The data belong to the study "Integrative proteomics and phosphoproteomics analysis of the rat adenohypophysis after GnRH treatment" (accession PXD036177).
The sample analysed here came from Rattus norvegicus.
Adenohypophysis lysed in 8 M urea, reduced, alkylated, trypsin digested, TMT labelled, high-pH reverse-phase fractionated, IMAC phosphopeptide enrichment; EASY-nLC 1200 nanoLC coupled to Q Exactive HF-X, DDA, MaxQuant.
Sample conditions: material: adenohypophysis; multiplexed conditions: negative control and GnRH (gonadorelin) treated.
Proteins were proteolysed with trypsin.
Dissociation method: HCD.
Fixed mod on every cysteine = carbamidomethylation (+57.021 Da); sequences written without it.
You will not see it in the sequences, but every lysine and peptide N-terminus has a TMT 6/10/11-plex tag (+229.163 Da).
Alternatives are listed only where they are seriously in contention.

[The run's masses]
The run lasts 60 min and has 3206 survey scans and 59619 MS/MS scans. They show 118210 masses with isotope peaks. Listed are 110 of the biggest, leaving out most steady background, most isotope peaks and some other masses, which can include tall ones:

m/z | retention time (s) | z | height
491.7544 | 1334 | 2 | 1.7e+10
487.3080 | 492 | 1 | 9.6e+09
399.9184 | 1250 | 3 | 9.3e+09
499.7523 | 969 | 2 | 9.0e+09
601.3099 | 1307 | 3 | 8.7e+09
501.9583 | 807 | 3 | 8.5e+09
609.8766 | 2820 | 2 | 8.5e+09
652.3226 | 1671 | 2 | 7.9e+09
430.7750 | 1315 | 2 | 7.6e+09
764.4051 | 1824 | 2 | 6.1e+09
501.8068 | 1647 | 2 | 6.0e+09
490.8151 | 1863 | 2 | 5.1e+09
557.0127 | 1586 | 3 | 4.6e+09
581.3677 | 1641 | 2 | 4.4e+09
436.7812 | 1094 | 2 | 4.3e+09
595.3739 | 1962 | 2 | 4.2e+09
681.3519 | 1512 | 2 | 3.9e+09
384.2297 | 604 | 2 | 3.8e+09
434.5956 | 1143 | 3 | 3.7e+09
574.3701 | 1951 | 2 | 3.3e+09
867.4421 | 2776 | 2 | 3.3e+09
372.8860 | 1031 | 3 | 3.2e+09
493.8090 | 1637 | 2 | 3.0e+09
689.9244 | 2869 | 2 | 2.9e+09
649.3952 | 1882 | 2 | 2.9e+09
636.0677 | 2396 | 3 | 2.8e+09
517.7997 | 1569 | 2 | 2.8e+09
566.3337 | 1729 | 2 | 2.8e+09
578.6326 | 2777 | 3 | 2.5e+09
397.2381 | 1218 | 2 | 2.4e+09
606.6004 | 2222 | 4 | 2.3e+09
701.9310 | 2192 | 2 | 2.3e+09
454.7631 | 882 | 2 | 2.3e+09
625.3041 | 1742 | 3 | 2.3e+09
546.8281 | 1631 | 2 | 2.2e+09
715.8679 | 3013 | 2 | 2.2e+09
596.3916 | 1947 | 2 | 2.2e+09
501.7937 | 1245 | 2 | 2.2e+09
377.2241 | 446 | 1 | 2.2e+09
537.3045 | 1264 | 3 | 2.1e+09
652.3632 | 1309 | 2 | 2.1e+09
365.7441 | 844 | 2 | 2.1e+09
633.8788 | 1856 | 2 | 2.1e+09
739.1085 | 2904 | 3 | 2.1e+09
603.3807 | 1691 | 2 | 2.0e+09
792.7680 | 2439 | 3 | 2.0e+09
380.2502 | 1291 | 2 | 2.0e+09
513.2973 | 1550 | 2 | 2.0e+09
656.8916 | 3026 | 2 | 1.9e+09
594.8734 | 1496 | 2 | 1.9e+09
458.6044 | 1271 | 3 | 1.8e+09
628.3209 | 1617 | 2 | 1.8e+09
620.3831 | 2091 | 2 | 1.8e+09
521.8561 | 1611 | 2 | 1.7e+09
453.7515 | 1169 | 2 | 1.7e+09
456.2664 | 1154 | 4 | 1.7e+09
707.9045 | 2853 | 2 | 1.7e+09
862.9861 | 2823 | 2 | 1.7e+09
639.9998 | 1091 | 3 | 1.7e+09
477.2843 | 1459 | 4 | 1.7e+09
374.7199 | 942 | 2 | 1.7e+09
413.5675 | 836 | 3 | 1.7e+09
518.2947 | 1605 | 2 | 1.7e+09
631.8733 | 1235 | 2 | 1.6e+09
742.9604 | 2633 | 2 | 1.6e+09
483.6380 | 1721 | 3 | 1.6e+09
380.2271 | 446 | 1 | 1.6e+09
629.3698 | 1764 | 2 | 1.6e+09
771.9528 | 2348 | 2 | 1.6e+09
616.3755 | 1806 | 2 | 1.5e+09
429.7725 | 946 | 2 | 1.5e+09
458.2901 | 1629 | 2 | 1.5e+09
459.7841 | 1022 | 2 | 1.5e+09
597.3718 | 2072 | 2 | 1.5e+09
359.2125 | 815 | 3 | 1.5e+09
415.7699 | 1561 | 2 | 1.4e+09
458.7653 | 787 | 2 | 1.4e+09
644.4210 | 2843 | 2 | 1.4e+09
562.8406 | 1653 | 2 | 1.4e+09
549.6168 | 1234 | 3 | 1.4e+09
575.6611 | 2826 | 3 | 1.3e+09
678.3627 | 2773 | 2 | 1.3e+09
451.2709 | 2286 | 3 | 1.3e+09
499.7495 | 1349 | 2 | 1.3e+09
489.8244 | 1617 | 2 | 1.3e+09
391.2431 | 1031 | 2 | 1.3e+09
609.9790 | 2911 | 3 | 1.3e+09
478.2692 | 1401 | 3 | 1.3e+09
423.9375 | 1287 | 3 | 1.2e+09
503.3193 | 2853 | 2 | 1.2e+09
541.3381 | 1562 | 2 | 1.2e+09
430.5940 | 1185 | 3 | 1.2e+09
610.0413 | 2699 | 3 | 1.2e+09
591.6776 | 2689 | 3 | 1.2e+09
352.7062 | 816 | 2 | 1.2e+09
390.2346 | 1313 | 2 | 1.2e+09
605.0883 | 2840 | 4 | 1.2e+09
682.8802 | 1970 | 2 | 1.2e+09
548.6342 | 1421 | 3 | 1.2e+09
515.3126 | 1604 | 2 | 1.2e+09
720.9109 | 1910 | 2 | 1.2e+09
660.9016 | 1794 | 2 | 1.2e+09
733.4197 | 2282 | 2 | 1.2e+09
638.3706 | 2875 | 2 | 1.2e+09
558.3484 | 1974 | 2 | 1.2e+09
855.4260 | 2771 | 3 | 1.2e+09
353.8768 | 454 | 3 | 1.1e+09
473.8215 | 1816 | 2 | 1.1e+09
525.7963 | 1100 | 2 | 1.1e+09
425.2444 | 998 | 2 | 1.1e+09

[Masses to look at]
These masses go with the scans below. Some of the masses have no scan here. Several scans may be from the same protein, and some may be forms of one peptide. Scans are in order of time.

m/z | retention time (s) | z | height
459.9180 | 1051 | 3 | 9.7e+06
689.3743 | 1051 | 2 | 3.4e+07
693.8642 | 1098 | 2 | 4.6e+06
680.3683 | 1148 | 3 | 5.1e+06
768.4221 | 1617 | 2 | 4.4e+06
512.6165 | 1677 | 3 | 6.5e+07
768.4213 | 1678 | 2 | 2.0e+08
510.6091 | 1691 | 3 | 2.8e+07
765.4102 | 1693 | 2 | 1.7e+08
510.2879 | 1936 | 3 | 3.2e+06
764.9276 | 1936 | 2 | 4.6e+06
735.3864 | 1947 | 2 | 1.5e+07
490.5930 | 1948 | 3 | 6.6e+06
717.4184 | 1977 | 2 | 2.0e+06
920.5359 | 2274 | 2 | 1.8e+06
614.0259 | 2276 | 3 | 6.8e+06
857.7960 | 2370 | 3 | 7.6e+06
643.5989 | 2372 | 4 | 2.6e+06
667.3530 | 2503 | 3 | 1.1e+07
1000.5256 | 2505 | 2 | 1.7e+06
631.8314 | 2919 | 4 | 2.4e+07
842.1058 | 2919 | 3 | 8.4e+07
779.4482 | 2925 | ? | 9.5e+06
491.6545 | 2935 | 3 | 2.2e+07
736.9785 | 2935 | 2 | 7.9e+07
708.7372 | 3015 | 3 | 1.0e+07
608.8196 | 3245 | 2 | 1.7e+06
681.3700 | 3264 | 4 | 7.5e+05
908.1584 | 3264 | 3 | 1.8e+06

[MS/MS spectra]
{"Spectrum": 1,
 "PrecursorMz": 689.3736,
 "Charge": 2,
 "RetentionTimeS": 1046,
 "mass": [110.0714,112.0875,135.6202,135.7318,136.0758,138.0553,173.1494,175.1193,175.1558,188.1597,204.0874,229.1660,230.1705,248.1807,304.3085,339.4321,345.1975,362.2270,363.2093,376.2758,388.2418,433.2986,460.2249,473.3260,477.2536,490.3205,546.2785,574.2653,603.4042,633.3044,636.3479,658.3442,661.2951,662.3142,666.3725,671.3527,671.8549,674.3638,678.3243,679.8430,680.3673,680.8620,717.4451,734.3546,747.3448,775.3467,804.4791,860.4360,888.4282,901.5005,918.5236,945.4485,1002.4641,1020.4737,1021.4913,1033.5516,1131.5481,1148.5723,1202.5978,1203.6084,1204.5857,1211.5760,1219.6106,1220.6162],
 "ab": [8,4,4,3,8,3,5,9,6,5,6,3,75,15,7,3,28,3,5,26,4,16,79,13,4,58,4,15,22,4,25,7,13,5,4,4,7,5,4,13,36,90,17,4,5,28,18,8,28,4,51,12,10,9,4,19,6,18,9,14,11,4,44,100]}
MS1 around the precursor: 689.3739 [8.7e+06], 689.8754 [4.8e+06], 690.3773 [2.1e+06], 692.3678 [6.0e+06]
Peak assignments: y_1 +K (376.28); y_2 +G (433.30); y_3 +G (490.32); y_4 +L (603.40); y_5 +N (717.45); y_6 +S (804.48); y_7 +N (918.52); y_8 +D (1033.55); b_1 +D (345.20); b_2 +D (460.22); b_3 +N (574.27); b_4 +S (661.30); b_5 +N (775.35); b_6 +L (888.43); b_7 +G (945.45); b_8 +G (1002.46); y_7-NH3 (901.50); a_3 (546.28); a_4 (633.30); a_5 (747.34); a_6 (860.44); prec-H2O(2+) (680.37); prec-NH3(2+) (680.86); whole tag (230.17)
Peptide: DDNSNLGGK
Assignment confidence: almost certain
Not ruled out: n/a
Protein: Secretogranin-3 (Scg3, P47868)

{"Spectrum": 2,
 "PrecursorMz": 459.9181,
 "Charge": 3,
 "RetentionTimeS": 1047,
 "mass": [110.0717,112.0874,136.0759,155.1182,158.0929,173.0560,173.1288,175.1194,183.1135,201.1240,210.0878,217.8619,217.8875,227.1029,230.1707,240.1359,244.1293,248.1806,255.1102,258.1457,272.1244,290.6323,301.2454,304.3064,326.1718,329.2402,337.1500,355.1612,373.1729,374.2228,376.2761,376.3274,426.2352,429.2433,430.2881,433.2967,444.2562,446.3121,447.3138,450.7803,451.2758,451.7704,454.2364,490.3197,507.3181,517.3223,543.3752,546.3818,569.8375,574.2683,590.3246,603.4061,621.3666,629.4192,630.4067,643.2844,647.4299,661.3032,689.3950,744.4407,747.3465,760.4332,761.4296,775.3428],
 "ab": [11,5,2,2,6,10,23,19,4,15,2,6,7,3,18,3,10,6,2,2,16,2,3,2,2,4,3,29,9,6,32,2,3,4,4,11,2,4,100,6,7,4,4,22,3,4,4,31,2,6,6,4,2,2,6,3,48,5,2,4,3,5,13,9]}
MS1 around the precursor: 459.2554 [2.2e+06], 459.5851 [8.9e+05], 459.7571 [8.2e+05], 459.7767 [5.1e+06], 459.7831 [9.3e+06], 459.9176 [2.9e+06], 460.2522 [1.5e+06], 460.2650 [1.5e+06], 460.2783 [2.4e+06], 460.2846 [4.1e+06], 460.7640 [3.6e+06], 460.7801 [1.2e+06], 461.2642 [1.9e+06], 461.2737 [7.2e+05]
Same neutral mass as scan 1, in a different charge state and at about the same time. The peaks in common include scan 1's b_3, b_4, b_5, y_1, y_2, y_3 and y_4.
Peak assignments: y_1 +K (376.28); y_2 +G (433.30); y_3 +G (490.32); y_4 +L (603.41); b_3 +DDN (574.27); b_4 +S (661.30); b_5 +N (775.34); b_4-H2O (643.28); a_5 (747.35); whole tag (230.17)
Peptide: DDNSNLGGK
Assignment confidence: almost certain
Not ruled out: n/a
Protein: Secretogranin-3 (Scg3, P47868)

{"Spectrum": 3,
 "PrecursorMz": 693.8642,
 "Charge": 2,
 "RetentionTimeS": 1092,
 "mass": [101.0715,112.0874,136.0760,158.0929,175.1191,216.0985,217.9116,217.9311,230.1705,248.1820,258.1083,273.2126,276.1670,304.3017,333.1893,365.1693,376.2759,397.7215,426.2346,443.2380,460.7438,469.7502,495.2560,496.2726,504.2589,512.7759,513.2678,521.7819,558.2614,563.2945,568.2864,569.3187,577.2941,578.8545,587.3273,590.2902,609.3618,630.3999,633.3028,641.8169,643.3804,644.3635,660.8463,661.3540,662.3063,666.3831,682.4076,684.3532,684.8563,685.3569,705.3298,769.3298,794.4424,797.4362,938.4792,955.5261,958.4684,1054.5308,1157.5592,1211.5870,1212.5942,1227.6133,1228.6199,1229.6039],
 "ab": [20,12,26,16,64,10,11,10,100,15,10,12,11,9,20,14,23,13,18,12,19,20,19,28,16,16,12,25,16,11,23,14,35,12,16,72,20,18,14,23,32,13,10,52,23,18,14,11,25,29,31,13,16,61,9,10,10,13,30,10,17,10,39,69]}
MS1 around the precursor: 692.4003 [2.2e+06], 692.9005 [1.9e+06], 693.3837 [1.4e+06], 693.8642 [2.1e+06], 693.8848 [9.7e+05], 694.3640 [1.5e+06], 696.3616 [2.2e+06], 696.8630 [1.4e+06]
Peak assignments: y_1 +R (175.12); y_3 +SA (333.19); y_5 +QE (590.29); y_6 +D (705.33); b_4 (569.32); b_5 +L (682.41); b_6 +D (797.44); b_8 +QE (1054.53); b_10 +SA (1212.59); y_1-NH3 (158.09); prec-H2O(2+) (684.86); prec-NH3(2+) (685.36); imm(Q) (101.07); imm(R-NH3) (112.09); whole tag (230.17)
Peptide: PGNALDQESAR
Assignment confidence: almost certain
Not ruled out: n/a
Protein: DIS3 homolog, exosome endoribonuclease and 3'-5' exoribonuclease (Dis3, F7EPZ4)

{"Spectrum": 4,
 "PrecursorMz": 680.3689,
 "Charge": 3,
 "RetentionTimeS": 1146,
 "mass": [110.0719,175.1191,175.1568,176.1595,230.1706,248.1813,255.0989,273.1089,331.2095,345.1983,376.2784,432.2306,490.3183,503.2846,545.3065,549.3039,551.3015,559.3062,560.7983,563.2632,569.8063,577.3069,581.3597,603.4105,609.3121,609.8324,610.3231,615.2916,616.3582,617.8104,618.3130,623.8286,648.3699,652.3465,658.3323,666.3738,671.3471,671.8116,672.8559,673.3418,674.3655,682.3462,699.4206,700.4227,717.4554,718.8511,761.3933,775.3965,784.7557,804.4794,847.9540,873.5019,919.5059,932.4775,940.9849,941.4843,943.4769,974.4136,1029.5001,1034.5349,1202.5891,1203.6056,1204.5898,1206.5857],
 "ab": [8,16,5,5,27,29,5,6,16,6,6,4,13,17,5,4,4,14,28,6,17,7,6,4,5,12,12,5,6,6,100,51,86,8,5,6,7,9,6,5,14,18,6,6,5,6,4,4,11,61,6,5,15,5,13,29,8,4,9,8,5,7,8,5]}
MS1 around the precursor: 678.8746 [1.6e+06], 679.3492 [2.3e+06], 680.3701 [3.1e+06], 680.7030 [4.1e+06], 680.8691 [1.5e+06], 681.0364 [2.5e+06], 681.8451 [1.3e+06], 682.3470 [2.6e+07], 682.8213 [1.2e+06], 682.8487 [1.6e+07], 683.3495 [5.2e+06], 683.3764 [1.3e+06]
Against scan 1, this peptide measures about 661.35 Da heavier. Shared peaks include that scan's b_1, y_1, y_3, y_4, y_5 and y_6.
Peak assignments: y_1 +K (376.28); y_3 +GG (490.32); y_4 +L (603.41); y_5 +N (717.46); y_6 +S (804.48); y_7 +N(+0.98) (919.51); y_8 +D (1034.53); y_12(2+) (847.95); b_1 +D (345.20); b_2 +S (432.23); b_5(2+) +TKD (503.28); b_6(2+) +D (560.80); b_7(2+) +N(+0.98) (618.31); b_9(2+) +SN (718.85); b_10(2+) +L (775.40); y_5-NH3 (700.42); b_4-NH3 (873.50); b_7-H2O(2+) (609.31); prec-H2O(3+) (674.37); whole tag (230.17)
Peptide: DSTKDDN(+0.98)SNLGGK
Assignment confidence: almost certain
Not ruled out: n/a
Protein: Secretogranin-3 (Scg3, P47868)

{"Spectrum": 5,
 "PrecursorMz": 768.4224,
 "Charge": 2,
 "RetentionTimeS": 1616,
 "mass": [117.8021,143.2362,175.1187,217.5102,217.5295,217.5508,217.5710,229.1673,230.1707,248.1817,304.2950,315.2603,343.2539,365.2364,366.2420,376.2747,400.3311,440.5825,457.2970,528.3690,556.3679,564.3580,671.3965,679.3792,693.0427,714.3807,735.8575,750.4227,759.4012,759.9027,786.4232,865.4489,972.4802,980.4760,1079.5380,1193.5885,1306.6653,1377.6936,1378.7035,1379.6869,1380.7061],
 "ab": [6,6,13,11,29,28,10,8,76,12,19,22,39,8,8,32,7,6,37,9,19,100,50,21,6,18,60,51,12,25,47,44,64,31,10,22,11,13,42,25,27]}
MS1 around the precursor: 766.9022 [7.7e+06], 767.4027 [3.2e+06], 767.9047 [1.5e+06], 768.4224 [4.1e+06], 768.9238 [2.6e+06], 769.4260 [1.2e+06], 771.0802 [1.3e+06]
Peak assignments: y_1 +K (376.27); y_3 +ST (564.36); y_4 +D (679.38); y_5 +A (750.42); y_6 +D (865.45); y_7 +D (980.48); y_8 +V (1079.54); y_9 +N (1193.59); b_1 +L (343.25); b_2 +N (457.30); b_3 +V (556.37); b_4 +D (671.40); b_5 +D (786.42); b_7 +AD (972.48); a_1 (315.26); a_3 (528.37); prec-NH3(2+) (759.90); whole tag (230.17)
Peptide: LNVDDADSTK
Assignment confidence: almost certain
Not ruled out: n/a
Protein: Secretogranin-3 (Scg3, P47868)

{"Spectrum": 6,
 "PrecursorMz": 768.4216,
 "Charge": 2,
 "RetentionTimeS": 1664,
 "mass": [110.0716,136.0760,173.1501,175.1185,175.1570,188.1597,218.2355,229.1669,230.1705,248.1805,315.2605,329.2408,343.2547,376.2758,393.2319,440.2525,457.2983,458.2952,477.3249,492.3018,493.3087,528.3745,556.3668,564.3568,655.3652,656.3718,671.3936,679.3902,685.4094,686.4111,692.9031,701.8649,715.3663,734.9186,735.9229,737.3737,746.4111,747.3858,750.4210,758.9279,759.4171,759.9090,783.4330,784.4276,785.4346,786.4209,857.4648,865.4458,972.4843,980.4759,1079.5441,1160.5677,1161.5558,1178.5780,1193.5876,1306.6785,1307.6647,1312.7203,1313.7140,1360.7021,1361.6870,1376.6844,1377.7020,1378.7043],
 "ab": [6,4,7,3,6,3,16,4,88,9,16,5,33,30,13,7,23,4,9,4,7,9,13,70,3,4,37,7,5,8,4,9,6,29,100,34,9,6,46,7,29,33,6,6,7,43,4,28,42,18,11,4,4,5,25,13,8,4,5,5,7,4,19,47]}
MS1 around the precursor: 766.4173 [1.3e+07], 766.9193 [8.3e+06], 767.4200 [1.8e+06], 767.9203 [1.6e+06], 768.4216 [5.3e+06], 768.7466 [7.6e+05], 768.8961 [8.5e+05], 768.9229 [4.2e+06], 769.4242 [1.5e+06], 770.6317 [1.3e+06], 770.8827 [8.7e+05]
Same precursor as scan 5. Shared peaks include scan 5's y_1, y_3, y_4, y_5, y_6, y_7, y_8 and y_9.
Peak assignments: y_1 +K (376.28); y_2 +T (477.32); y_3 +S (564.36); y_4 +D (679.39); y_5 +A (750.42); y_6 +D (865.45); y_7 +D (980.48); y_8 +V (1079.54); y_9 +N (1193.59); b_1 +L (343.25); b_2 +N (457.30); b_3 +V (556.37); b_4 +D (671.39); b_5 +D (786.42); b_6 +A (857.46); b_7 +D (972.48); b_9 +ST (1160.57); a_1 (315.26); a_3 (528.37); prec-H2O(2+) (759.42); prec-NH3(2+) (759.91); whole tag (230.17)
Peptide: LNVDDADSTK
Assignment confidence: almost certain
Not ruled out: n/a
Protein: Secretogranin-3 (Scg3, P47868)

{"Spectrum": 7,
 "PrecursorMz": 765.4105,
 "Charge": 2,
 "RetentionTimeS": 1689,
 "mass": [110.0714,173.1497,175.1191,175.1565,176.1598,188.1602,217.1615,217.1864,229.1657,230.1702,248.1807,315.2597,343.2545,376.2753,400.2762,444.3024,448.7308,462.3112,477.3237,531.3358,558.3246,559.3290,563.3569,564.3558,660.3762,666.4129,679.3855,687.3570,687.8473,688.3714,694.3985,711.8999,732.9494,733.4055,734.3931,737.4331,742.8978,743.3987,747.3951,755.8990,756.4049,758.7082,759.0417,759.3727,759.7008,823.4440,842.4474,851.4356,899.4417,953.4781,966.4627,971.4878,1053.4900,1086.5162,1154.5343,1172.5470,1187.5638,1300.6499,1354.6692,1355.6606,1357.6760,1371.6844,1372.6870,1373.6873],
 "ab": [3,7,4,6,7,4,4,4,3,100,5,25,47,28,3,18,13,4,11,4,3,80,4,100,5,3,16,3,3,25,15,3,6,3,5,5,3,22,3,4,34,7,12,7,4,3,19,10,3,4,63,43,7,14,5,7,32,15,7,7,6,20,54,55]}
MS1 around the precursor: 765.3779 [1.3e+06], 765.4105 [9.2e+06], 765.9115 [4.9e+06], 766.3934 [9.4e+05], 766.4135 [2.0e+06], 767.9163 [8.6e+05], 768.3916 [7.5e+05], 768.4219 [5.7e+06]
Peak assignments: y_1 +K (376.28); y_2 +T (477.32); y_3 +S (564.36); y_4 +D (679.39); y_5 +Y (842.45); y_6 +E (971.49); y_7 +D (1086.52); y_8 +T (1187.56); b_1 +L (343.25); b_2 +T (444.30); b_3 +D (559.33); b_4 +E (688.37); b_5 +Y (851.44); b_6 +D (966.46); b_7 +S (1053.49); b_8 +T (1154.53); y_6-H2O (953.48); a_1 (315.26); a_3 (531.34); a_4 (660.38); a_5 (823.44); prec-H2O(2+) (756.40); whole tag (230.17)
Peptide: LTDEYDSTK
Assignment confidence: almost certain
Not ruled out: n/a
Protein: Secretogranin-3 (Scg3, P47868)

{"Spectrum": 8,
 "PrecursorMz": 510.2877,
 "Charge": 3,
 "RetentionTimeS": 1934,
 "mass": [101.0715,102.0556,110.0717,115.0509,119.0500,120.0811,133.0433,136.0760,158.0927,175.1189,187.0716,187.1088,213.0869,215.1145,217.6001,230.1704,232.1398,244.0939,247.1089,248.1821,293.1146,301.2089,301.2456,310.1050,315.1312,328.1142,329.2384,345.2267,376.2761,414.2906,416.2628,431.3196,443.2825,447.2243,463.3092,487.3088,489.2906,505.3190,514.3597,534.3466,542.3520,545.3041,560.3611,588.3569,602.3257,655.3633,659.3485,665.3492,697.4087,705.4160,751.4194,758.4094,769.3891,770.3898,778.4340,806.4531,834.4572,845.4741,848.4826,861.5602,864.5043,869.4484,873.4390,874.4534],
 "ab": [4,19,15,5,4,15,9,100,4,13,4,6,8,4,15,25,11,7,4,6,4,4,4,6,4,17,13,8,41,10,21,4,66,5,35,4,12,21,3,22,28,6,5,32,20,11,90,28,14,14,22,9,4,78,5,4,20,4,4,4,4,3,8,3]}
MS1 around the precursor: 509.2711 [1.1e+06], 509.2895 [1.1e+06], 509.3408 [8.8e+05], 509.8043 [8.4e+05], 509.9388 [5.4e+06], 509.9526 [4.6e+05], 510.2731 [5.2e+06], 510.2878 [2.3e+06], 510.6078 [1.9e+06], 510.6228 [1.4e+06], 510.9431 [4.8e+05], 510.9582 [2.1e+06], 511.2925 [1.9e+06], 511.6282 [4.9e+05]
Peak assignments: y_1 +K (376.28); y_2 +E (505.32); y_3 +C (665.35); y_4 +L (778.43); b_3 +GTT (489.29); b_4 +V (588.36); b_5 +Y (751.42); b_6 +L (864.50); y_2-H2O (487.31); a_4 (560.36); imm(E) (102.06); imm(C(cam)) (133.04); imm(Y) (136.08); whole tag (230.17)
Peptide: GTTVYLCEK
Assignment confidence: almost certain
Not ruled out: n/a
Protein: DIS3 homolog, exosome endoribonuclease and 3'-5' exoribonuclease (Dis3, F7EPZ4)
Apparently also in the isolation window: VNPDDVGGEALGR [z=3] - y_1 (175.12); y_2 (232.14); y_3 (345.23); y_4 (416.26); b_2 (443.28); y_5 (545.30); y_6 (602.33); b_4 (655.36); y_7 (659.35); b_5 (770.39); y_9 (873.44)

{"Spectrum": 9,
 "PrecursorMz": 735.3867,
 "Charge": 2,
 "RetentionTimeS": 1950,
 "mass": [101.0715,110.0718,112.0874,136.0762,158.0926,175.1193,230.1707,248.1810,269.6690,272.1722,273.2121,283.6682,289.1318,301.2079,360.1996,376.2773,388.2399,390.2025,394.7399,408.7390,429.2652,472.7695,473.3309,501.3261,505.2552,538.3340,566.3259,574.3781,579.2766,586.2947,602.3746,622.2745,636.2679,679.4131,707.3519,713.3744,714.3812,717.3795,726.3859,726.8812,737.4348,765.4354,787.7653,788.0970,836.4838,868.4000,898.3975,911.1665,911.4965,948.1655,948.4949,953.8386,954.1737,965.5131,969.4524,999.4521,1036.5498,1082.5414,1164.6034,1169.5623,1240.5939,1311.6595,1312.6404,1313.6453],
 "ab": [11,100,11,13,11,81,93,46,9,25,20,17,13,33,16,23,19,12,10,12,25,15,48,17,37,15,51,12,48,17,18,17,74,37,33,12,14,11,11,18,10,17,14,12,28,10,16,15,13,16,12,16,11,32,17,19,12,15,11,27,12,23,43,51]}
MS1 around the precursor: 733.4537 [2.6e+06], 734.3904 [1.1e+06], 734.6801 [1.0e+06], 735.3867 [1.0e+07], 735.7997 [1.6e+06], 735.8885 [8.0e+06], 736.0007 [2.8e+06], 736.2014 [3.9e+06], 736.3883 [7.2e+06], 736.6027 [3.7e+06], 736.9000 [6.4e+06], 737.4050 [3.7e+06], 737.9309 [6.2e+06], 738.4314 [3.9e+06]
Peak assignments: y_1 +R (175.12); y_4 +AQM (505.26); y_7 +YAE (868.40); y_8 +T (969.45); y_9 +L (1082.54); y_10 +S (1169.56); b_1 +A (301.21); b_2 +S (388.24); b_3 +L (501.33); b_4 +T (602.37); b_5 +Y (765.44); b_6 +A (836.48); b_7 +E (965.51); b_8 +A (1036.55); b_9 +Q (1164.60); y_1-NH3 (158.09); y_2-NH3 (289.13); a_1 (273.21); a_3 (473.33); a_4 (574.38); prec-H2O(2+) (726.39); prec-NH3(2+) (726.88); imm(Q) (101.07); imm(R-NH3) (112.09); imm(Y) (136.08); whole tag (230.17)
Peptide: ASLTYAEAQMR
Assignment confidence: almost certain
Not ruled out: n/a
Protein: DIS3 homolog, exosome endoribonuclease and 3'-5' exoribonuclease (Dis3, F7EPZ4)

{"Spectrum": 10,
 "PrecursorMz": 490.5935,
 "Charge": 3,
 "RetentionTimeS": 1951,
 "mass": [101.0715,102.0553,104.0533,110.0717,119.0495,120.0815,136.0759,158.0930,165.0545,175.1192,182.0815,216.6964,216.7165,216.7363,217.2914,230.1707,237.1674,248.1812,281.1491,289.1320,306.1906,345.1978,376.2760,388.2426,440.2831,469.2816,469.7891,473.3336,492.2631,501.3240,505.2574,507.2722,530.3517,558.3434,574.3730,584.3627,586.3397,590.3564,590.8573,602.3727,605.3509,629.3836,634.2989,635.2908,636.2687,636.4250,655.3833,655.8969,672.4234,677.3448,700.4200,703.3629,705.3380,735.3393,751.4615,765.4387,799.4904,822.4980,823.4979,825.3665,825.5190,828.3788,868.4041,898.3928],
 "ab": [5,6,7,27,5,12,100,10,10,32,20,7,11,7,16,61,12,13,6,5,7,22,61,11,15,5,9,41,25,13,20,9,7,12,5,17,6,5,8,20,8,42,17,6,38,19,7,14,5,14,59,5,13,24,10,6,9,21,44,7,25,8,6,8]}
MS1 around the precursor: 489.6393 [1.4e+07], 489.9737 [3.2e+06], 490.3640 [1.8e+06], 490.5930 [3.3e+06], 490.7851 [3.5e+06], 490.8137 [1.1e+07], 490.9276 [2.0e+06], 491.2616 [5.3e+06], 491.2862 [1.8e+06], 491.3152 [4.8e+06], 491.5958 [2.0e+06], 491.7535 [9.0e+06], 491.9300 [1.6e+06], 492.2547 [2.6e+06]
The same neutral mass as scan 9, in a different charge state and at about the same time. Shared peaks include scan 9's b_2, b_3, b_4, b_5, y_1, y_4 and y_7.
Peak assignments: y_1 +R (175.12); y_4 +AQM (505.26); y_5 +E (634.30); y_6 +A (705.34); y_7 +Y (868.40); b_2 +AS (388.24); b_3 +L (501.32); b_4 +T (602.37); b_5 +Y (765.44); y_1-NH3 (158.09); y_2-NH3 (289.13); b_4-H2O (584.36); a_3 (473.33); imm(Q) (101.07); imm(E) (102.06); imm(M) (104.05); imm(Y) (136.08); whole tag (230.17)
Peptide: ASLTYAEAQMR
Assignment confidence: almost certain
Not ruled out: n/a
Protein: DIS3 homolog, exosome endoribonuclease and 3'-5' exoribonuclease (Dis3, F7EPZ4)

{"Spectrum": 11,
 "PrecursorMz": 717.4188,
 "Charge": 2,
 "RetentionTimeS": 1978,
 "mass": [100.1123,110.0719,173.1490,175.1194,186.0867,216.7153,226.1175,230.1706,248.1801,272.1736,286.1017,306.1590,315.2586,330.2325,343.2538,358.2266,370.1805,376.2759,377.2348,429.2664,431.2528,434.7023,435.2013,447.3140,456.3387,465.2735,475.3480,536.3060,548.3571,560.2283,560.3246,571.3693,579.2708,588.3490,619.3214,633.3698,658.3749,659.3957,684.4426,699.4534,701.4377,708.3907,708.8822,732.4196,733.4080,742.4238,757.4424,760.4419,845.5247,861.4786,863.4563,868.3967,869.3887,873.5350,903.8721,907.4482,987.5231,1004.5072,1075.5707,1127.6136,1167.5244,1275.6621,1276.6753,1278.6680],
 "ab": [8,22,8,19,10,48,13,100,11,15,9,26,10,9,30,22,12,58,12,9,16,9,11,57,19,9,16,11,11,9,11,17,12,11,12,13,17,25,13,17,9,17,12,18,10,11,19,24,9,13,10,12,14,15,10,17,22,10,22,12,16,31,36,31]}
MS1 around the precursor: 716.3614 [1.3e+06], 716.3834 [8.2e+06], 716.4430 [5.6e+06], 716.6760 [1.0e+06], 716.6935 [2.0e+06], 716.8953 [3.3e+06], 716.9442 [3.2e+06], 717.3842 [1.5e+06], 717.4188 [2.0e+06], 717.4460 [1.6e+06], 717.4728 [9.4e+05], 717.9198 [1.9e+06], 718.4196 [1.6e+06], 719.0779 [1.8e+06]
Peak assignments: y_1 +K (376.28); y_2 +A (447.31); y_6 (863.46); b_1 +L (343.25); b_2 +I (456.34); b_3 +D (571.37); b_7 (987.52); a_1 (315.26); whole tag (230.17)
Peptide: LIDAETN(+0.98)AK
Assignment confidence: almost certain
Not ruled out: n/a
Protein: Triokinase/FMN cyclase (Tkfc, Q4KLZ6)

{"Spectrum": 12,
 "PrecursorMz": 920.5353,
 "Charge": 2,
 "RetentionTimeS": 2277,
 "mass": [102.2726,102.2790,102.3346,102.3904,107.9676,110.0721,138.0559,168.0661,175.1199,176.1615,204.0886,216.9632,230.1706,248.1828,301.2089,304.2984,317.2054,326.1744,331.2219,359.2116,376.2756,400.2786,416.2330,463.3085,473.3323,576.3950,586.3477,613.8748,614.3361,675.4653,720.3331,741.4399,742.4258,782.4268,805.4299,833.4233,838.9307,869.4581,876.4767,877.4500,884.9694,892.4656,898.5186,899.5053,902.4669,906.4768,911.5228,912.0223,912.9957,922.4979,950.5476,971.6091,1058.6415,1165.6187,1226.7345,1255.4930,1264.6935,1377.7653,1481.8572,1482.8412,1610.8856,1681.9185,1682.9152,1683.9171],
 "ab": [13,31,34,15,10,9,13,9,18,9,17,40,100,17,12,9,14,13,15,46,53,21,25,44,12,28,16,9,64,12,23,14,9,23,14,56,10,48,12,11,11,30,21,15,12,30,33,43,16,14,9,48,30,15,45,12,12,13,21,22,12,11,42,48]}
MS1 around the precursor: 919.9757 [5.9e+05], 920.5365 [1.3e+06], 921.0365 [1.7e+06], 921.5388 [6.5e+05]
Peak assignments: y_1 +K (376.28); y_2 +S (463.31); y_3 +L (576.40); y_4 +V (675.47); y_7 +PAQ (971.61); y_8 +S (1058.64); y_10 +PA (1226.73); y_10(2+) (613.87); y_13 +GPT (1481.86); y_13(2+) (741.44); b_1 +E (359.21); b_2 +G (416.23); b_4 +PT (614.34); b_6 +PA (782.43); b_7 +S (869.46); b_10 +PAQ (1165.62); b_11 +V (1264.69); b_12 +L (1377.77); a_1 (331.22); prec-H2O(2+) (911.52); prec-NH3(2+) (912.02); whole tag (230.17)
Peptide: EGPTPASPAQVLSK
Assignment confidence: almost certain
Not ruled out: n/a
Protein: Triokinase/FMN cyclase (Tkfc, Q4KLZ6)

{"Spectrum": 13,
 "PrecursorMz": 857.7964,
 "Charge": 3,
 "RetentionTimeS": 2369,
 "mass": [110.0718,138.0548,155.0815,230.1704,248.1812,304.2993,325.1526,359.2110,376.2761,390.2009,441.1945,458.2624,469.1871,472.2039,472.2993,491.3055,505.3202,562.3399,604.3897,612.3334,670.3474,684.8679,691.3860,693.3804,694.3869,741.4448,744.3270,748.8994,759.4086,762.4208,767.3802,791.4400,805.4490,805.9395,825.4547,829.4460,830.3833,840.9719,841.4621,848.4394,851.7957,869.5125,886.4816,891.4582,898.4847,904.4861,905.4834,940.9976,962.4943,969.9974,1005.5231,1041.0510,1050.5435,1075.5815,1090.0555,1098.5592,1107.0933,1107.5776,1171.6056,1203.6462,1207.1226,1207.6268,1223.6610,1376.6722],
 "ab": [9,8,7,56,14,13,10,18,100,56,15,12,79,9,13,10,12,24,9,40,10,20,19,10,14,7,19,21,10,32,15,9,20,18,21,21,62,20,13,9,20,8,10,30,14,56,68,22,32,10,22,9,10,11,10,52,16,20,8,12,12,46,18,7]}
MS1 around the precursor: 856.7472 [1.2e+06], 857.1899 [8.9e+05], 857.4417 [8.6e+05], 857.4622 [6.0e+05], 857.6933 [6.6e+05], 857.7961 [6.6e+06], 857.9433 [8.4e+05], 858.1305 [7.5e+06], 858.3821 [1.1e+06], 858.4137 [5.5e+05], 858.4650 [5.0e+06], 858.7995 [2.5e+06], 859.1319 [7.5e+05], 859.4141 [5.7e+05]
Peak assignments: y_1 +K (376.28); y_2 +D (491.31); y_3 +A (562.34); y_4 +E (691.39); y_5 +A (762.42); y_6 +E (891.46); y_7 +A (962.49); y_8 +I (1075.58); y_9 +Q (1203.65); y_17(2+) (1050.54); y_18(2+) +L (1107.09); b_1 +E (359.21); b_2 +L (472.30); b_5 +SAE (759.41); b_6(2+) +R (458.26); b_10(2+) (684.87); b_11(2+) +Q (748.90); b_12(2+) +I (805.45); b_13(2+) +A (840.97); b_14(2+) +E (905.48); b_15(2+) +A (941.00); b_16(2+) +E (1005.52); b_17(2+) +A (1041.05); b_18(2+) +D (1098.56); b_6-NH3 (898.48); b_18-NH3(2+) (1090.06); prec-H2O(3+) (851.80); whole tag (230.17)
Peptide: ELSAERPLNEQIAEAEADK
Assignment confidence: almost certain
Not ruled out: n/a
Protein: Secretogranin-3 (Scg3, P47868)
Apparently also in the isolation window: EITTTEPGSTEIGVSDQLDPQEGAHVEK [z=4] - y_2 (505.32); y_3 (604.39); y_4 (741.44); b_6 (904.49); y_9 (1223.66)

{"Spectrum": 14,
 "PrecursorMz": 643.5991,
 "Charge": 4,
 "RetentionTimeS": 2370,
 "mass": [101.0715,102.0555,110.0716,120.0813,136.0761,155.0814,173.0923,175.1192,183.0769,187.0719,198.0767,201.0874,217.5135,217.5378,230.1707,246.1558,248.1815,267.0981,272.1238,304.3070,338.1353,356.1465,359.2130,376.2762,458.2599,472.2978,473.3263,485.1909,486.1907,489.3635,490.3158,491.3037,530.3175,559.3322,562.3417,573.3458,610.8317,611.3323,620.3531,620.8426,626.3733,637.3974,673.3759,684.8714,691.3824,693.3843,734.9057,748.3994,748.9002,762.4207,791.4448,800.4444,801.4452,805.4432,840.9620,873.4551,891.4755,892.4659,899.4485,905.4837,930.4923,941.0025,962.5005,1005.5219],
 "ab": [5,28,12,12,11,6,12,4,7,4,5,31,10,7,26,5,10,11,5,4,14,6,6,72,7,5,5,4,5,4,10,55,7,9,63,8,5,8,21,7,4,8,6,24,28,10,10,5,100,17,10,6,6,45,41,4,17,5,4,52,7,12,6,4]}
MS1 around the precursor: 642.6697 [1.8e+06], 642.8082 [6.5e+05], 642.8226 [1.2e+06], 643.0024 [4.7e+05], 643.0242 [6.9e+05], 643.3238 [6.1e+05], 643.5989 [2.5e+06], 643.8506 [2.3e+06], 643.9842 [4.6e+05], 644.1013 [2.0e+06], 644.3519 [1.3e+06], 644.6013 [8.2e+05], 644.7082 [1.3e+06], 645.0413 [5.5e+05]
Same neutral mass as scan 13, at another charge and at about the same time. Recurring here: that scan's b_15(2+), b_16(2+), y_1, y_2, y_3, y_4, y_5 and y_7.
Peak assignments: y_1 +K (376.28); y_2 +D (491.30); y_2(2+) (246.16); y_3 +A (562.34); y_4 +E (691.38); y_5 +A (762.42); y_7 +AE (962.50); b_1 +E (359.21); b_2 +L (472.30); b_3 +S (559.33); b_6(2+) +AER (458.26); b_9(2+) +PLN (620.35); b_10(2+) +E (684.87); b_11(2+) +Q (748.90); b_12(2+) +I (805.44); b_13(2+) +A (840.96); b_14(2+) +E (905.48); b_15(2+) +A (941.00); b_16(2+) +E (1005.52); y_4-H2O (673.38); y_6-H2O (873.46); internal AE-CO (173.09); internal AE-H2O (183.08); internal AD (187.07); internal AE (201.09); internal AEA (272.12); imm(Q) (101.07); imm(E) (102.06); whole tag (230.17)
Peptide: ELSAERPLNEQIAEAEADK
Assignment confidence: almost certain
Not ruled out: n/a
Protein: Secretogranin-3 (Scg3, P47868)

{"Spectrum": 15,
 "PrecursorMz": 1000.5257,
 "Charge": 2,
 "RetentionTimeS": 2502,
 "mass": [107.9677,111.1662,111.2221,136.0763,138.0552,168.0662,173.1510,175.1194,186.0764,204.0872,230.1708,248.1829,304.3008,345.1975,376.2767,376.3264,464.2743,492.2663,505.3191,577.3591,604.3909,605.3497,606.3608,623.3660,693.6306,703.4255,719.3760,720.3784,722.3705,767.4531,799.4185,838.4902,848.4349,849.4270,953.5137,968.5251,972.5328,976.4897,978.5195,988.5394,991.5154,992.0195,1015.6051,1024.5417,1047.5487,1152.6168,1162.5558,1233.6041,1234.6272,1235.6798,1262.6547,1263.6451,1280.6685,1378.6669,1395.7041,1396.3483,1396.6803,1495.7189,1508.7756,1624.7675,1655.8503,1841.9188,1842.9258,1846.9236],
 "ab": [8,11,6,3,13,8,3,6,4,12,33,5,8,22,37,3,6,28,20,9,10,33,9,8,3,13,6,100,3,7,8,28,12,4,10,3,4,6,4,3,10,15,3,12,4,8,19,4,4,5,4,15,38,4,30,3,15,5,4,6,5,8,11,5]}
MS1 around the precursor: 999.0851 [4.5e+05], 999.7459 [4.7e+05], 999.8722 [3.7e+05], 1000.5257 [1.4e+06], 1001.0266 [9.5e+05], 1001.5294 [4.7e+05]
Peak assignments: y_1 +K (376.28); y_2 +E (505.32); y_3 +V (604.39); y_4 +Y (767.45); y_5 +A (838.49); y_6 +D (953.51); y_7 +A (1024.54); y_8 +Q (1152.62); y_9 +Q (1280.67); y_10 +N(+0.98) (1395.70); y_11 +I (1508.78); y_12 +F (1655.85); b_1 +D (345.20); b_2 +F (492.27); b_3 +I (605.35); b_4 +N(+0.98) (720.38); b_5 +Q (848.43); b_6 +Q (976.49); b_7 +A (1047.55); b_8 +D (1162.56); b_9 +A (1233.60); b_10 +Y (1396.68); b_11 +V (1495.72); b_12 +E (1624.77); y_9-H2O (1262.65); y_9-NH3 (1263.65); b_10-H2O (1378.67); a_2 (464.27); a_3 (577.36); prec-H2O(2+) (991.52); prec-NH3(2+) (992.02); imm(Y) (136.08); whole tag (230.17)
Peptide: DFIN(+0.98)QQADAYVEK
Assignment confidence: almost certain
Not ruled out: n/a
Protein: Secretogranin-3 (Scg3, P47868)

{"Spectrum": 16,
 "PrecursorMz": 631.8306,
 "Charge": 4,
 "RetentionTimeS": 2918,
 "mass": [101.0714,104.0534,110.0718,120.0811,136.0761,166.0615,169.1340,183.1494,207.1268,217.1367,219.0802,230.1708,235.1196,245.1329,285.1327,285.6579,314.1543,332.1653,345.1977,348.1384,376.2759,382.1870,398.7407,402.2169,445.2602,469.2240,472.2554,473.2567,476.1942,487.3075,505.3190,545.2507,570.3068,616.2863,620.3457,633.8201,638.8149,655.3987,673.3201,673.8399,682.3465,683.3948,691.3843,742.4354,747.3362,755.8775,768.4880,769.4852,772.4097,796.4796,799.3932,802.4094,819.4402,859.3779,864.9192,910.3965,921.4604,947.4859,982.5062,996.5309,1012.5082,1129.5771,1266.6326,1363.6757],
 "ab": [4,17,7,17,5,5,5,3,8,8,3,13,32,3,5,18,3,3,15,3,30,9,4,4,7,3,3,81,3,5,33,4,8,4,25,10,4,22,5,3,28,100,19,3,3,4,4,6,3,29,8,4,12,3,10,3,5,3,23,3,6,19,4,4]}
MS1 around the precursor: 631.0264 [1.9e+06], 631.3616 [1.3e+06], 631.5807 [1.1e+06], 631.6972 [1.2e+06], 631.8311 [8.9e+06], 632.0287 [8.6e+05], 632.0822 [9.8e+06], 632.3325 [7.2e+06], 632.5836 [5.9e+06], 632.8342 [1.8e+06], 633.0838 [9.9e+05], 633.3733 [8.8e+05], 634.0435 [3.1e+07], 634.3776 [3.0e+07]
Peak assignments: y_1 +K (376.28); y_2 +E (505.32); y_3 +D (620.35); y_4 +A (691.38); y_5 +Q (819.44); y_6 +Y (982.51); y_7 +F (1129.58); y_8 +H (1266.63); y_8(2+) (633.82); y_9 +P (1363.68); y_9(2+) (682.35); y_10(2+) +F (755.88); y_11(2+) +S (799.39); y_12(2+) +M (864.92); y_13(2+) +I (921.46); b_1 +N(+0.98) (345.20); b_2 +G (402.22); b_3 +A (473.26); b_4 +P (570.31); b_5 +I (683.39); b_6 +I (796.48); y_2-H2O (487.31); y_5-NH3 (802.41); y_9-NH3(2+) (673.84); b_8-H2O (996.53); a_3 (445.26); a_5 (655.40); a_6 (768.49); internal IM-CO (217.14); internal MS (219.08); internal PH (235.12); internal IM (245.13); internal HF (285.13); internal IMS-H2O (314.15); internal IMS (332.17); internal FPH (382.19); internal PHFY (545.25); imm(Q) (101.07); imm(M) (104.05); imm(H) (110.07); imm(F) (120.08); imm(Y) (136.08); whole tag (230.17)
Peptide: N(+0.98)GAPIIMSFPHFYQADEK
Assignment confidence: almost certain
Not ruled out: n/a
Protein: Lysosome membrane protein 2 (Scarb2, P27615)

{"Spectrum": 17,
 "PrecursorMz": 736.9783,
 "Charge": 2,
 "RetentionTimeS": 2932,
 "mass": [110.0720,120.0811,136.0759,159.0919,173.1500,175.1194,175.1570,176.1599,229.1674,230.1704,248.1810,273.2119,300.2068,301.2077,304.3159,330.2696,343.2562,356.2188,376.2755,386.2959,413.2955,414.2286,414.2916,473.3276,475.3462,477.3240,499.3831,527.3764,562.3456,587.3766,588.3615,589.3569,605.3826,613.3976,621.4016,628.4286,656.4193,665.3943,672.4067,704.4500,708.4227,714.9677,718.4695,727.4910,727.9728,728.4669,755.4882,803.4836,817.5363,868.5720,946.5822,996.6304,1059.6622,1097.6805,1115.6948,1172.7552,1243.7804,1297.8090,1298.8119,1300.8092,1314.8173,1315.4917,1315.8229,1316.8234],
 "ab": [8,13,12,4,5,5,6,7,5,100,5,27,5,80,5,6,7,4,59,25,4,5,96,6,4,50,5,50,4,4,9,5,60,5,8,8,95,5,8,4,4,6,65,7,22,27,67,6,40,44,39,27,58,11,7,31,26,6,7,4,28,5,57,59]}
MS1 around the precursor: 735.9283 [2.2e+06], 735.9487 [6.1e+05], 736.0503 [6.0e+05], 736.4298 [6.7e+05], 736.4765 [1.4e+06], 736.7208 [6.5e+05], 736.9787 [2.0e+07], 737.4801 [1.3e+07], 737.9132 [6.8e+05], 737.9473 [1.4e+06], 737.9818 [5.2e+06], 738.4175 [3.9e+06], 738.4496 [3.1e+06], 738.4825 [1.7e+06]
Peak assignments: y_1 +K (376.28); y_2 +T (477.32); y_3 +Q (605.38); y_4 +L (718.47); y_5 +V (817.54); y_6 +E (946.58); y_7 +L (1059.66); y_8 +I (1172.76); b_1 +A (301.21); b_2 +I (414.29); b_3 +L (527.38); b_4 +E (656.42); b_5 +V (755.49); b_6 +L (868.57); b_7 +Q (996.63); b_8 +T (1097.68); y_3-H2O (587.38); y_3-NH3 (588.36); a_1 (273.21); a_2 (386.30); a_3 (499.38); a_4 (628.43); a_5 (727.49); prec-H2O(2+) (727.97); prec-NH3(2+) (728.47); internal ILE (356.22); whole tag (230.17)
Peptide: AILEVLQTK
Assignment confidence: almost certain
Not ruled out: n/a
Protein: Triokinase/FMN cyclase (Tkfc, Q4KLZ6)

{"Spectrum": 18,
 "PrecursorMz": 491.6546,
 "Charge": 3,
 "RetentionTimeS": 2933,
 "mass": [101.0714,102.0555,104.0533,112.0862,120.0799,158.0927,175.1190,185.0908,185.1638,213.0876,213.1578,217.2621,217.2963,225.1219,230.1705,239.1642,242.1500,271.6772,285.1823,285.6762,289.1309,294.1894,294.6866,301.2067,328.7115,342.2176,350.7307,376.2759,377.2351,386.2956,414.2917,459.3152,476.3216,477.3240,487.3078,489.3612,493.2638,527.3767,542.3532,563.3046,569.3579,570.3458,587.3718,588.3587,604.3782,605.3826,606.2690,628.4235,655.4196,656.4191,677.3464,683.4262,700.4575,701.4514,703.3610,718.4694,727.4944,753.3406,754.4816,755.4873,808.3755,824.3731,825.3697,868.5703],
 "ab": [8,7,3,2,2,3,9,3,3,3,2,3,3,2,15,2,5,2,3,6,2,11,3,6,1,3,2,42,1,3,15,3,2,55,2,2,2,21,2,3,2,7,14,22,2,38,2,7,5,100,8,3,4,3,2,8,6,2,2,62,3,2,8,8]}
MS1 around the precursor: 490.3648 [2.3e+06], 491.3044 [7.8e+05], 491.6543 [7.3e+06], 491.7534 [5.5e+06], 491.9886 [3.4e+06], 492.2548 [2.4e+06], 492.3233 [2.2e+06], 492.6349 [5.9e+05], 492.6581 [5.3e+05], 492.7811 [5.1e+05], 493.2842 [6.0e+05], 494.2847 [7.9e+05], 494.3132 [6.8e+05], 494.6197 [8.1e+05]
The same neutral mass as scan 17, in a different charge state and at about the same time. Shared peaks include scan 17's b_3, b_4, b_5, b_6, y_1, y_2, y_3 and y_4.
Peak assignments: y_1 +K (376.28); y_2 +T (477.32); y_2(2+) (239.16); y_3 +Q (605.38); y_4 +L (718.47); b_1 +A (301.21); b_2 +I (414.29); b_3 +L (527.38); b_4 +E (656.42); b_5 +V (755.49); b_6 +L (868.57); y_2-H2O (459.32); y_3-H2O (587.37); y_3-NH3 (588.36); y_3-H2O(2+) (294.19); y_4-H2O (700.46); y_4-H2O(2+) (350.73); a_2 (386.30); a_4 (628.42); a_5 (727.49); internal VL-CO (185.16); internal VL (213.16); internal LQ (242.15); imm(Q) (101.07); imm(E) (102.06); whole tag (230.17)
Peptide: AILEVLQTK
Assignment confidence: almost certain
Not ruled out: n/a
Protein: Triokinase/FMN cyclase (Tkfc, Q4KLZ6)

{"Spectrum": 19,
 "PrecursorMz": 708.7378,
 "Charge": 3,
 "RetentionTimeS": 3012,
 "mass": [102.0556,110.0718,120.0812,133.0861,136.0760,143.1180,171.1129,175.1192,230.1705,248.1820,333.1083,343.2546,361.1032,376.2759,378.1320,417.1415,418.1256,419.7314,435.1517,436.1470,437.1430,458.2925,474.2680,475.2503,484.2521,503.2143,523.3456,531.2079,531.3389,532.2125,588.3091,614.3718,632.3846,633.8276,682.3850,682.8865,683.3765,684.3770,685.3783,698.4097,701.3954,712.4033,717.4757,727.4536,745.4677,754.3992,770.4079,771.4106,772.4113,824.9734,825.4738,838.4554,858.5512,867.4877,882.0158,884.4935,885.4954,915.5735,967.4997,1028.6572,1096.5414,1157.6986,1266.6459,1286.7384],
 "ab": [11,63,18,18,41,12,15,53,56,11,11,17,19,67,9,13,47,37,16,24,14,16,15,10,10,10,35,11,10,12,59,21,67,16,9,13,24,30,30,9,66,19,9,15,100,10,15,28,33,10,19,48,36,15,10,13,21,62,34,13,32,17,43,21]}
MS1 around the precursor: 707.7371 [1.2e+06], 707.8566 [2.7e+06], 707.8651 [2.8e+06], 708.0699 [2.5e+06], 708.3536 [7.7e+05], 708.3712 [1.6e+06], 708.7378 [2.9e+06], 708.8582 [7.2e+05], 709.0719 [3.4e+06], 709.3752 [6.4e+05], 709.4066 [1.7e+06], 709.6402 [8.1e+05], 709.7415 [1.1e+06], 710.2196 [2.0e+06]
Peak assignments: y_1 +R (175.12); y_4 +ALD (474.27); y_5 +N (588.31); y_6 +L (701.40); y_7 +H (838.46); y_7(2+) (419.73); y_8 +E (967.50); y_8(2+) (484.25); y_9 +E (1096.54); y_11 +GL (1266.65); y_11(2+) (633.83); b_1 +I (343.25); b_3 +ST (531.34); b_4 +T (632.38); b_5 +L (745.47); b_6 +I (858.55); b_7 +G (915.57); b_8 +L (1028.66); b_9 +E (1157.70); b_10 +E (1286.74); b_11(2+) +H (712.40); y_8-H2O(2+) (475.25); b_4-H2O (614.37); b_5-H2O (727.45); a_5 (717.48); internal IG-CO (143.12); internal IG (171.11); imm(E) (102.06); imm(H) (110.07); whole tag (230.17)
Peptide: ISTTLIGLEEHLNALDR
Assignment confidence: almost certain
Not ruled out: n/a
Protein: Triokinase/FMN cyclase (Tkfc, Q4KLZ6)

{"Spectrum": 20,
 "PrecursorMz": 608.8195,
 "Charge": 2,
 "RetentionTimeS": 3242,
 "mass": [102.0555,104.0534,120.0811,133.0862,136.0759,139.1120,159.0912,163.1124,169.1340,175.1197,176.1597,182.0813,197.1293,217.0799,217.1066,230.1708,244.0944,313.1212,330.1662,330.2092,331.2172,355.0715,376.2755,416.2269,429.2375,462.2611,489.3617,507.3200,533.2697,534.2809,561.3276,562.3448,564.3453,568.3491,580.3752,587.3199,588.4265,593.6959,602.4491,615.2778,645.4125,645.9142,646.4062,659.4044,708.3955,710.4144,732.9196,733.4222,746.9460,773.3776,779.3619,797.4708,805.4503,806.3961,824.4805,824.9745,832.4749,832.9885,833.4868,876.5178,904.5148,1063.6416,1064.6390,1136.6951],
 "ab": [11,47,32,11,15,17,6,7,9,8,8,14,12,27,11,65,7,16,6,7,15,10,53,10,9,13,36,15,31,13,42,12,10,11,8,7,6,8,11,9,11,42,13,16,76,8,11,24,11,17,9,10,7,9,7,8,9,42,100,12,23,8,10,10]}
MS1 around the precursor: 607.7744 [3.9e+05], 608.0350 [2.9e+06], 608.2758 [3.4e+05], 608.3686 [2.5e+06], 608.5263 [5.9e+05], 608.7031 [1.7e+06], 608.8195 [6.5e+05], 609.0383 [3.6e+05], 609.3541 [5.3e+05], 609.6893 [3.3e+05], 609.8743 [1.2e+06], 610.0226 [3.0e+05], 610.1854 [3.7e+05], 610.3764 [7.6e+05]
Peak assignments: y_1 +Y (182.08); y_2 +M (313.12); b_1 +T (331.22); b_2 +M (462.26); b_3 +V (561.33); b_4 +F (708.40); b_5 +P (805.45); b_6 +V (904.51); a_6 (876.52); imm(M) (104.05); imm(F) (120.08); imm(Y) (136.08); whole tag (230.17)
Peptide: TMVFPVMY
Assignment confidence: almost certain
Not ruled out: n/a
Protein: Lysosome membrane protein 2 (Scarb2, P27615)

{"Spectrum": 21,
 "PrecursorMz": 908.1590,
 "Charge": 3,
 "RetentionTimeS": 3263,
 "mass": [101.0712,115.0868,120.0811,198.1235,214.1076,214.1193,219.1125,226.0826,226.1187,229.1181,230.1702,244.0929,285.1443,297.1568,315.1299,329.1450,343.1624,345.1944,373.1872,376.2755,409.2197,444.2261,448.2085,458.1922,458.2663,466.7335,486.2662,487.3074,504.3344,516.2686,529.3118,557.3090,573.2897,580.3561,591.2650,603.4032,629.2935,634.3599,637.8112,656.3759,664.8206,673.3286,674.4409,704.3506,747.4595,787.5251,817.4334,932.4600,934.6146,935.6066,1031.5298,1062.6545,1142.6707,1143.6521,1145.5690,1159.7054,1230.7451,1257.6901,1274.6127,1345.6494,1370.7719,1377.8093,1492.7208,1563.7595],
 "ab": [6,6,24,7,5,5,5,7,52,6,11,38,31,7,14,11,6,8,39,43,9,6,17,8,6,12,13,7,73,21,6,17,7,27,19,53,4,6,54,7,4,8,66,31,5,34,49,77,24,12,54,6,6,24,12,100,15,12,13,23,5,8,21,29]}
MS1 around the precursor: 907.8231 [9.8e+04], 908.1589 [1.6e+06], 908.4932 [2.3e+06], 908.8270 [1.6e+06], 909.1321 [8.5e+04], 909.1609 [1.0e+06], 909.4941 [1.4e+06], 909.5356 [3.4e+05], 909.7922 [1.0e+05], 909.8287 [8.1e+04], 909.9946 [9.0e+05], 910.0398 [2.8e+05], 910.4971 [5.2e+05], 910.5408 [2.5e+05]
Peak assignments: y_1 +K (376.28); y_2 +Q (504.33); y_3 +V (603.40); y_4 +A (674.44); y_5 +L (787.53); y_7 +QF (1062.65); y_8 +P (1159.71); y_8(2+) (580.36); y_9 +A (1230.75); y_10 +F (1377.81); b_1 +D (345.19); b_3 +MD (591.27); b_4 +L (704.35); b_5 +I (817.43); b_6 +D (932.46); b_7 +V (1031.53); b_8 +N (1145.57); b_9 +E (1274.61); b_10 +A (1345.65); b_11 +F (1492.72); b_12 +A (1563.76); y_2-NH3 (487.31); y_8-NH3 (1142.67); internal PQ-CO (198.12); internal VN (214.12); internal AF (219.11); internal NE-H2O (226.08); internal PQ (226.12); internal DL (229.12); internal NE (244.09); internal APQ (297.16); internal NEA (315.13); internal DVN (329.15); internal VNE (343.16); internal PQF (373.19); internal FAPQ (444.23); internal DVNE (458.19); internal PQFLA (557.31); internal PQFLAV (656.38); imm(Q) (101.07); imm(F) (120.08); whole tag (230.17)
Peptide: DMDLIDVNEAFAPQFLAVQK
Assignment confidence: almost certain
Not ruled out: n/a
Protein: 3-ketoacyl-CoA thiolase, mitochondrial (Acaa2, P13437)

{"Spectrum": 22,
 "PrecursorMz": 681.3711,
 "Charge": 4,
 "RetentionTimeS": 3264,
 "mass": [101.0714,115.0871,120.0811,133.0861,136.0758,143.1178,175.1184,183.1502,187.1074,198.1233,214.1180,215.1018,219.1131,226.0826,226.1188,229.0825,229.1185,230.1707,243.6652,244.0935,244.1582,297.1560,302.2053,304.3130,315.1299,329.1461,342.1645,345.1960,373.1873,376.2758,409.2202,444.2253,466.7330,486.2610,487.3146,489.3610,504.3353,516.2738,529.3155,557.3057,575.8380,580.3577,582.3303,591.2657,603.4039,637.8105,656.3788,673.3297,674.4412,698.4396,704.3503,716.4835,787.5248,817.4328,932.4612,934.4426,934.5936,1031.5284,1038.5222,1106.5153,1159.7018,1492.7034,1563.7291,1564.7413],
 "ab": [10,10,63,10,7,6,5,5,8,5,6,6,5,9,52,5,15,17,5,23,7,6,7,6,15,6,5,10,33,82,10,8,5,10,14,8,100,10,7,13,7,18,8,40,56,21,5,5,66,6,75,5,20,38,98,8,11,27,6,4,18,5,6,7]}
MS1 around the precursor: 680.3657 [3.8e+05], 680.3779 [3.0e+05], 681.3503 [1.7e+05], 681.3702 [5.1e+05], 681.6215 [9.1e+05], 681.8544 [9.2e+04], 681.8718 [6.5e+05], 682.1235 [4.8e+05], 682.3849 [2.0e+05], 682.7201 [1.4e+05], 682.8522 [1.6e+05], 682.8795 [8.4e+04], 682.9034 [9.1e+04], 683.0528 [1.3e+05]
Same neutral mass as scan 21, at another charge and at about the same time. The peaks in common include scan 21's b_7, y_1, y_2, y_3, y_4, y_5, y_8 and y_8(2+).
Peak assignments: y_1 +K (376.28); y_2 +Q (504.34); y_3 +V (603.40); y_3(2+) (302.21); y_4 +A (674.44); y_5 +L (787.52); y_6 +F (934.59); y_8 +PQ (1159.70); y_8(2+) (580.36); b_1 +D (345.20); b_3 +MD (591.27); b_4 +L (704.35); b_5 +I (817.43); b_6 +D (932.46); b_7 +V (1031.53); y_2-NH3(2+) (244.16); internal DV-CO (187.11); internal PQ-CO (198.12); internal VN (214.12); internal DV (215.10); internal AF (219.11); internal NE-H2O (226.08); internal PQ (226.12); internal DL (229.12); internal NE (244.09); internal APQ (297.16); internal NEA (315.13); internal DVN (329.15); internal PQF (373.19); internal FAPQ (444.23); internal PQFLA (557.31); internal PQFLAV (656.38); imm(Q) (101.07); imm(F) (120.08); whole tag (230.17)
Peptide: DMDLIDVNEAFAPQFLAVQK
Assignment confidence: almost certain
Not ruled out: n/a
Protein: 3-ketoacyl-CoA thiolase, mitochondrial (Acaa2, P13437)

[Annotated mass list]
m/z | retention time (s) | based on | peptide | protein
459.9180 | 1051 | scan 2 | DDNSNLGGK | Scg3
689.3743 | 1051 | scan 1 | DDNSNLGGK | Scg3
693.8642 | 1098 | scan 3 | PGNALDQESAR | Dis3
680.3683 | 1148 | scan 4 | DSTKDDN(+0.98)SNLGGK | Scg3
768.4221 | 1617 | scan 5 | LNVDDADSTK | Scg3
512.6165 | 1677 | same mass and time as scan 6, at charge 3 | LNVDDADSTK | Scg3
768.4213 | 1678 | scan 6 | LNVDDADSTK | Scg3
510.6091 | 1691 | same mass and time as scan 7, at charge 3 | LTDEYDSTK | Scg3
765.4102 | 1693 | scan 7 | LTDEYDSTK | Scg3
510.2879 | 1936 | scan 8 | GTTVYLCEK | Dis3
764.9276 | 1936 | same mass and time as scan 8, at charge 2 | GTTVYLCEK | Dis3
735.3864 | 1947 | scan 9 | ASLTYAEAQMR | Dis3
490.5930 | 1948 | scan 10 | ASLTYAEAQMR | Dis3
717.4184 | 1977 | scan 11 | LIDAETN(+0.98)AK | Tkfc
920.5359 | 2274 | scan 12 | EGPTPASPAQVLSK | Tkfc
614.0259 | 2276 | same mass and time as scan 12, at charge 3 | EGPTPASPAQVLSK | Tkfc
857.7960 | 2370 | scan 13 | ELSAERPLNEQIAEAEADK | Scg3
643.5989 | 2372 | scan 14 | ELSAERPLNEQIAEAEADK | Scg3
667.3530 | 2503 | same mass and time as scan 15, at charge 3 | DFIN(+0.98)QQADAYVEK | Scg3
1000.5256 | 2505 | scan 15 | DFIN(+0.98)QQADAYVEK | Scg3
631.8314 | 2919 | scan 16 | N(+0.98)GAPIIMSFPHFYQADEK | Scarb2
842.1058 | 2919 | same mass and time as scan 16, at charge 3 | N(+0.98)GAPIIMSFPHFYQADEK | Scarb2
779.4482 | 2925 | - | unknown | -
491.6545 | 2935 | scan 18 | AILEVLQTK | Tkfc
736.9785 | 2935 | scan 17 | AILEVLQTK | Tkfc
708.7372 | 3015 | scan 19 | ISTTLIGLEEHLNALDR | Tkfc
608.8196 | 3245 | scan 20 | TMVFPVMY | Scarb2
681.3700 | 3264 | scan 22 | DMDLIDVNEAFAPQFLAVQK | Acaa2
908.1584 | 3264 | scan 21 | DMDLIDVNEAFAPQFLAVQK | Acaa2

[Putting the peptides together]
- Scans 1, 2, 4, 5, 6, 7, 13, 14 and 15: 6 peptides of Secretogranin-3 (Scg3, P47868). These scans cover residues 38-56, 106-115, 119-127, 388-400 and 441-453 of its 471 residues.
- Scans 3, 8, 9 and 10: 3 peptides of DIS3 homolog, exosome endoribonuclease and 3'-5' exoribonuclease (Dis3, F7EPZ4). These scans cover residues 583-593, 595-603 and 654-664 of its 1026 residues.
- Scans 11, 12, 17, 18 and 19: 4 peptides of Triokinase/FMN cyclase (Tkfc, Q4KLZ6). These scans cover residues 326-334, 381-397, 421-434 and 568-576 of its 578 residues.
- Scans 16 and 20: 2 peptides of Lysosome membrane protein 2 (Scarb2, P27615). These scans cover residues 331-348 and 403-410 of its 478 residues.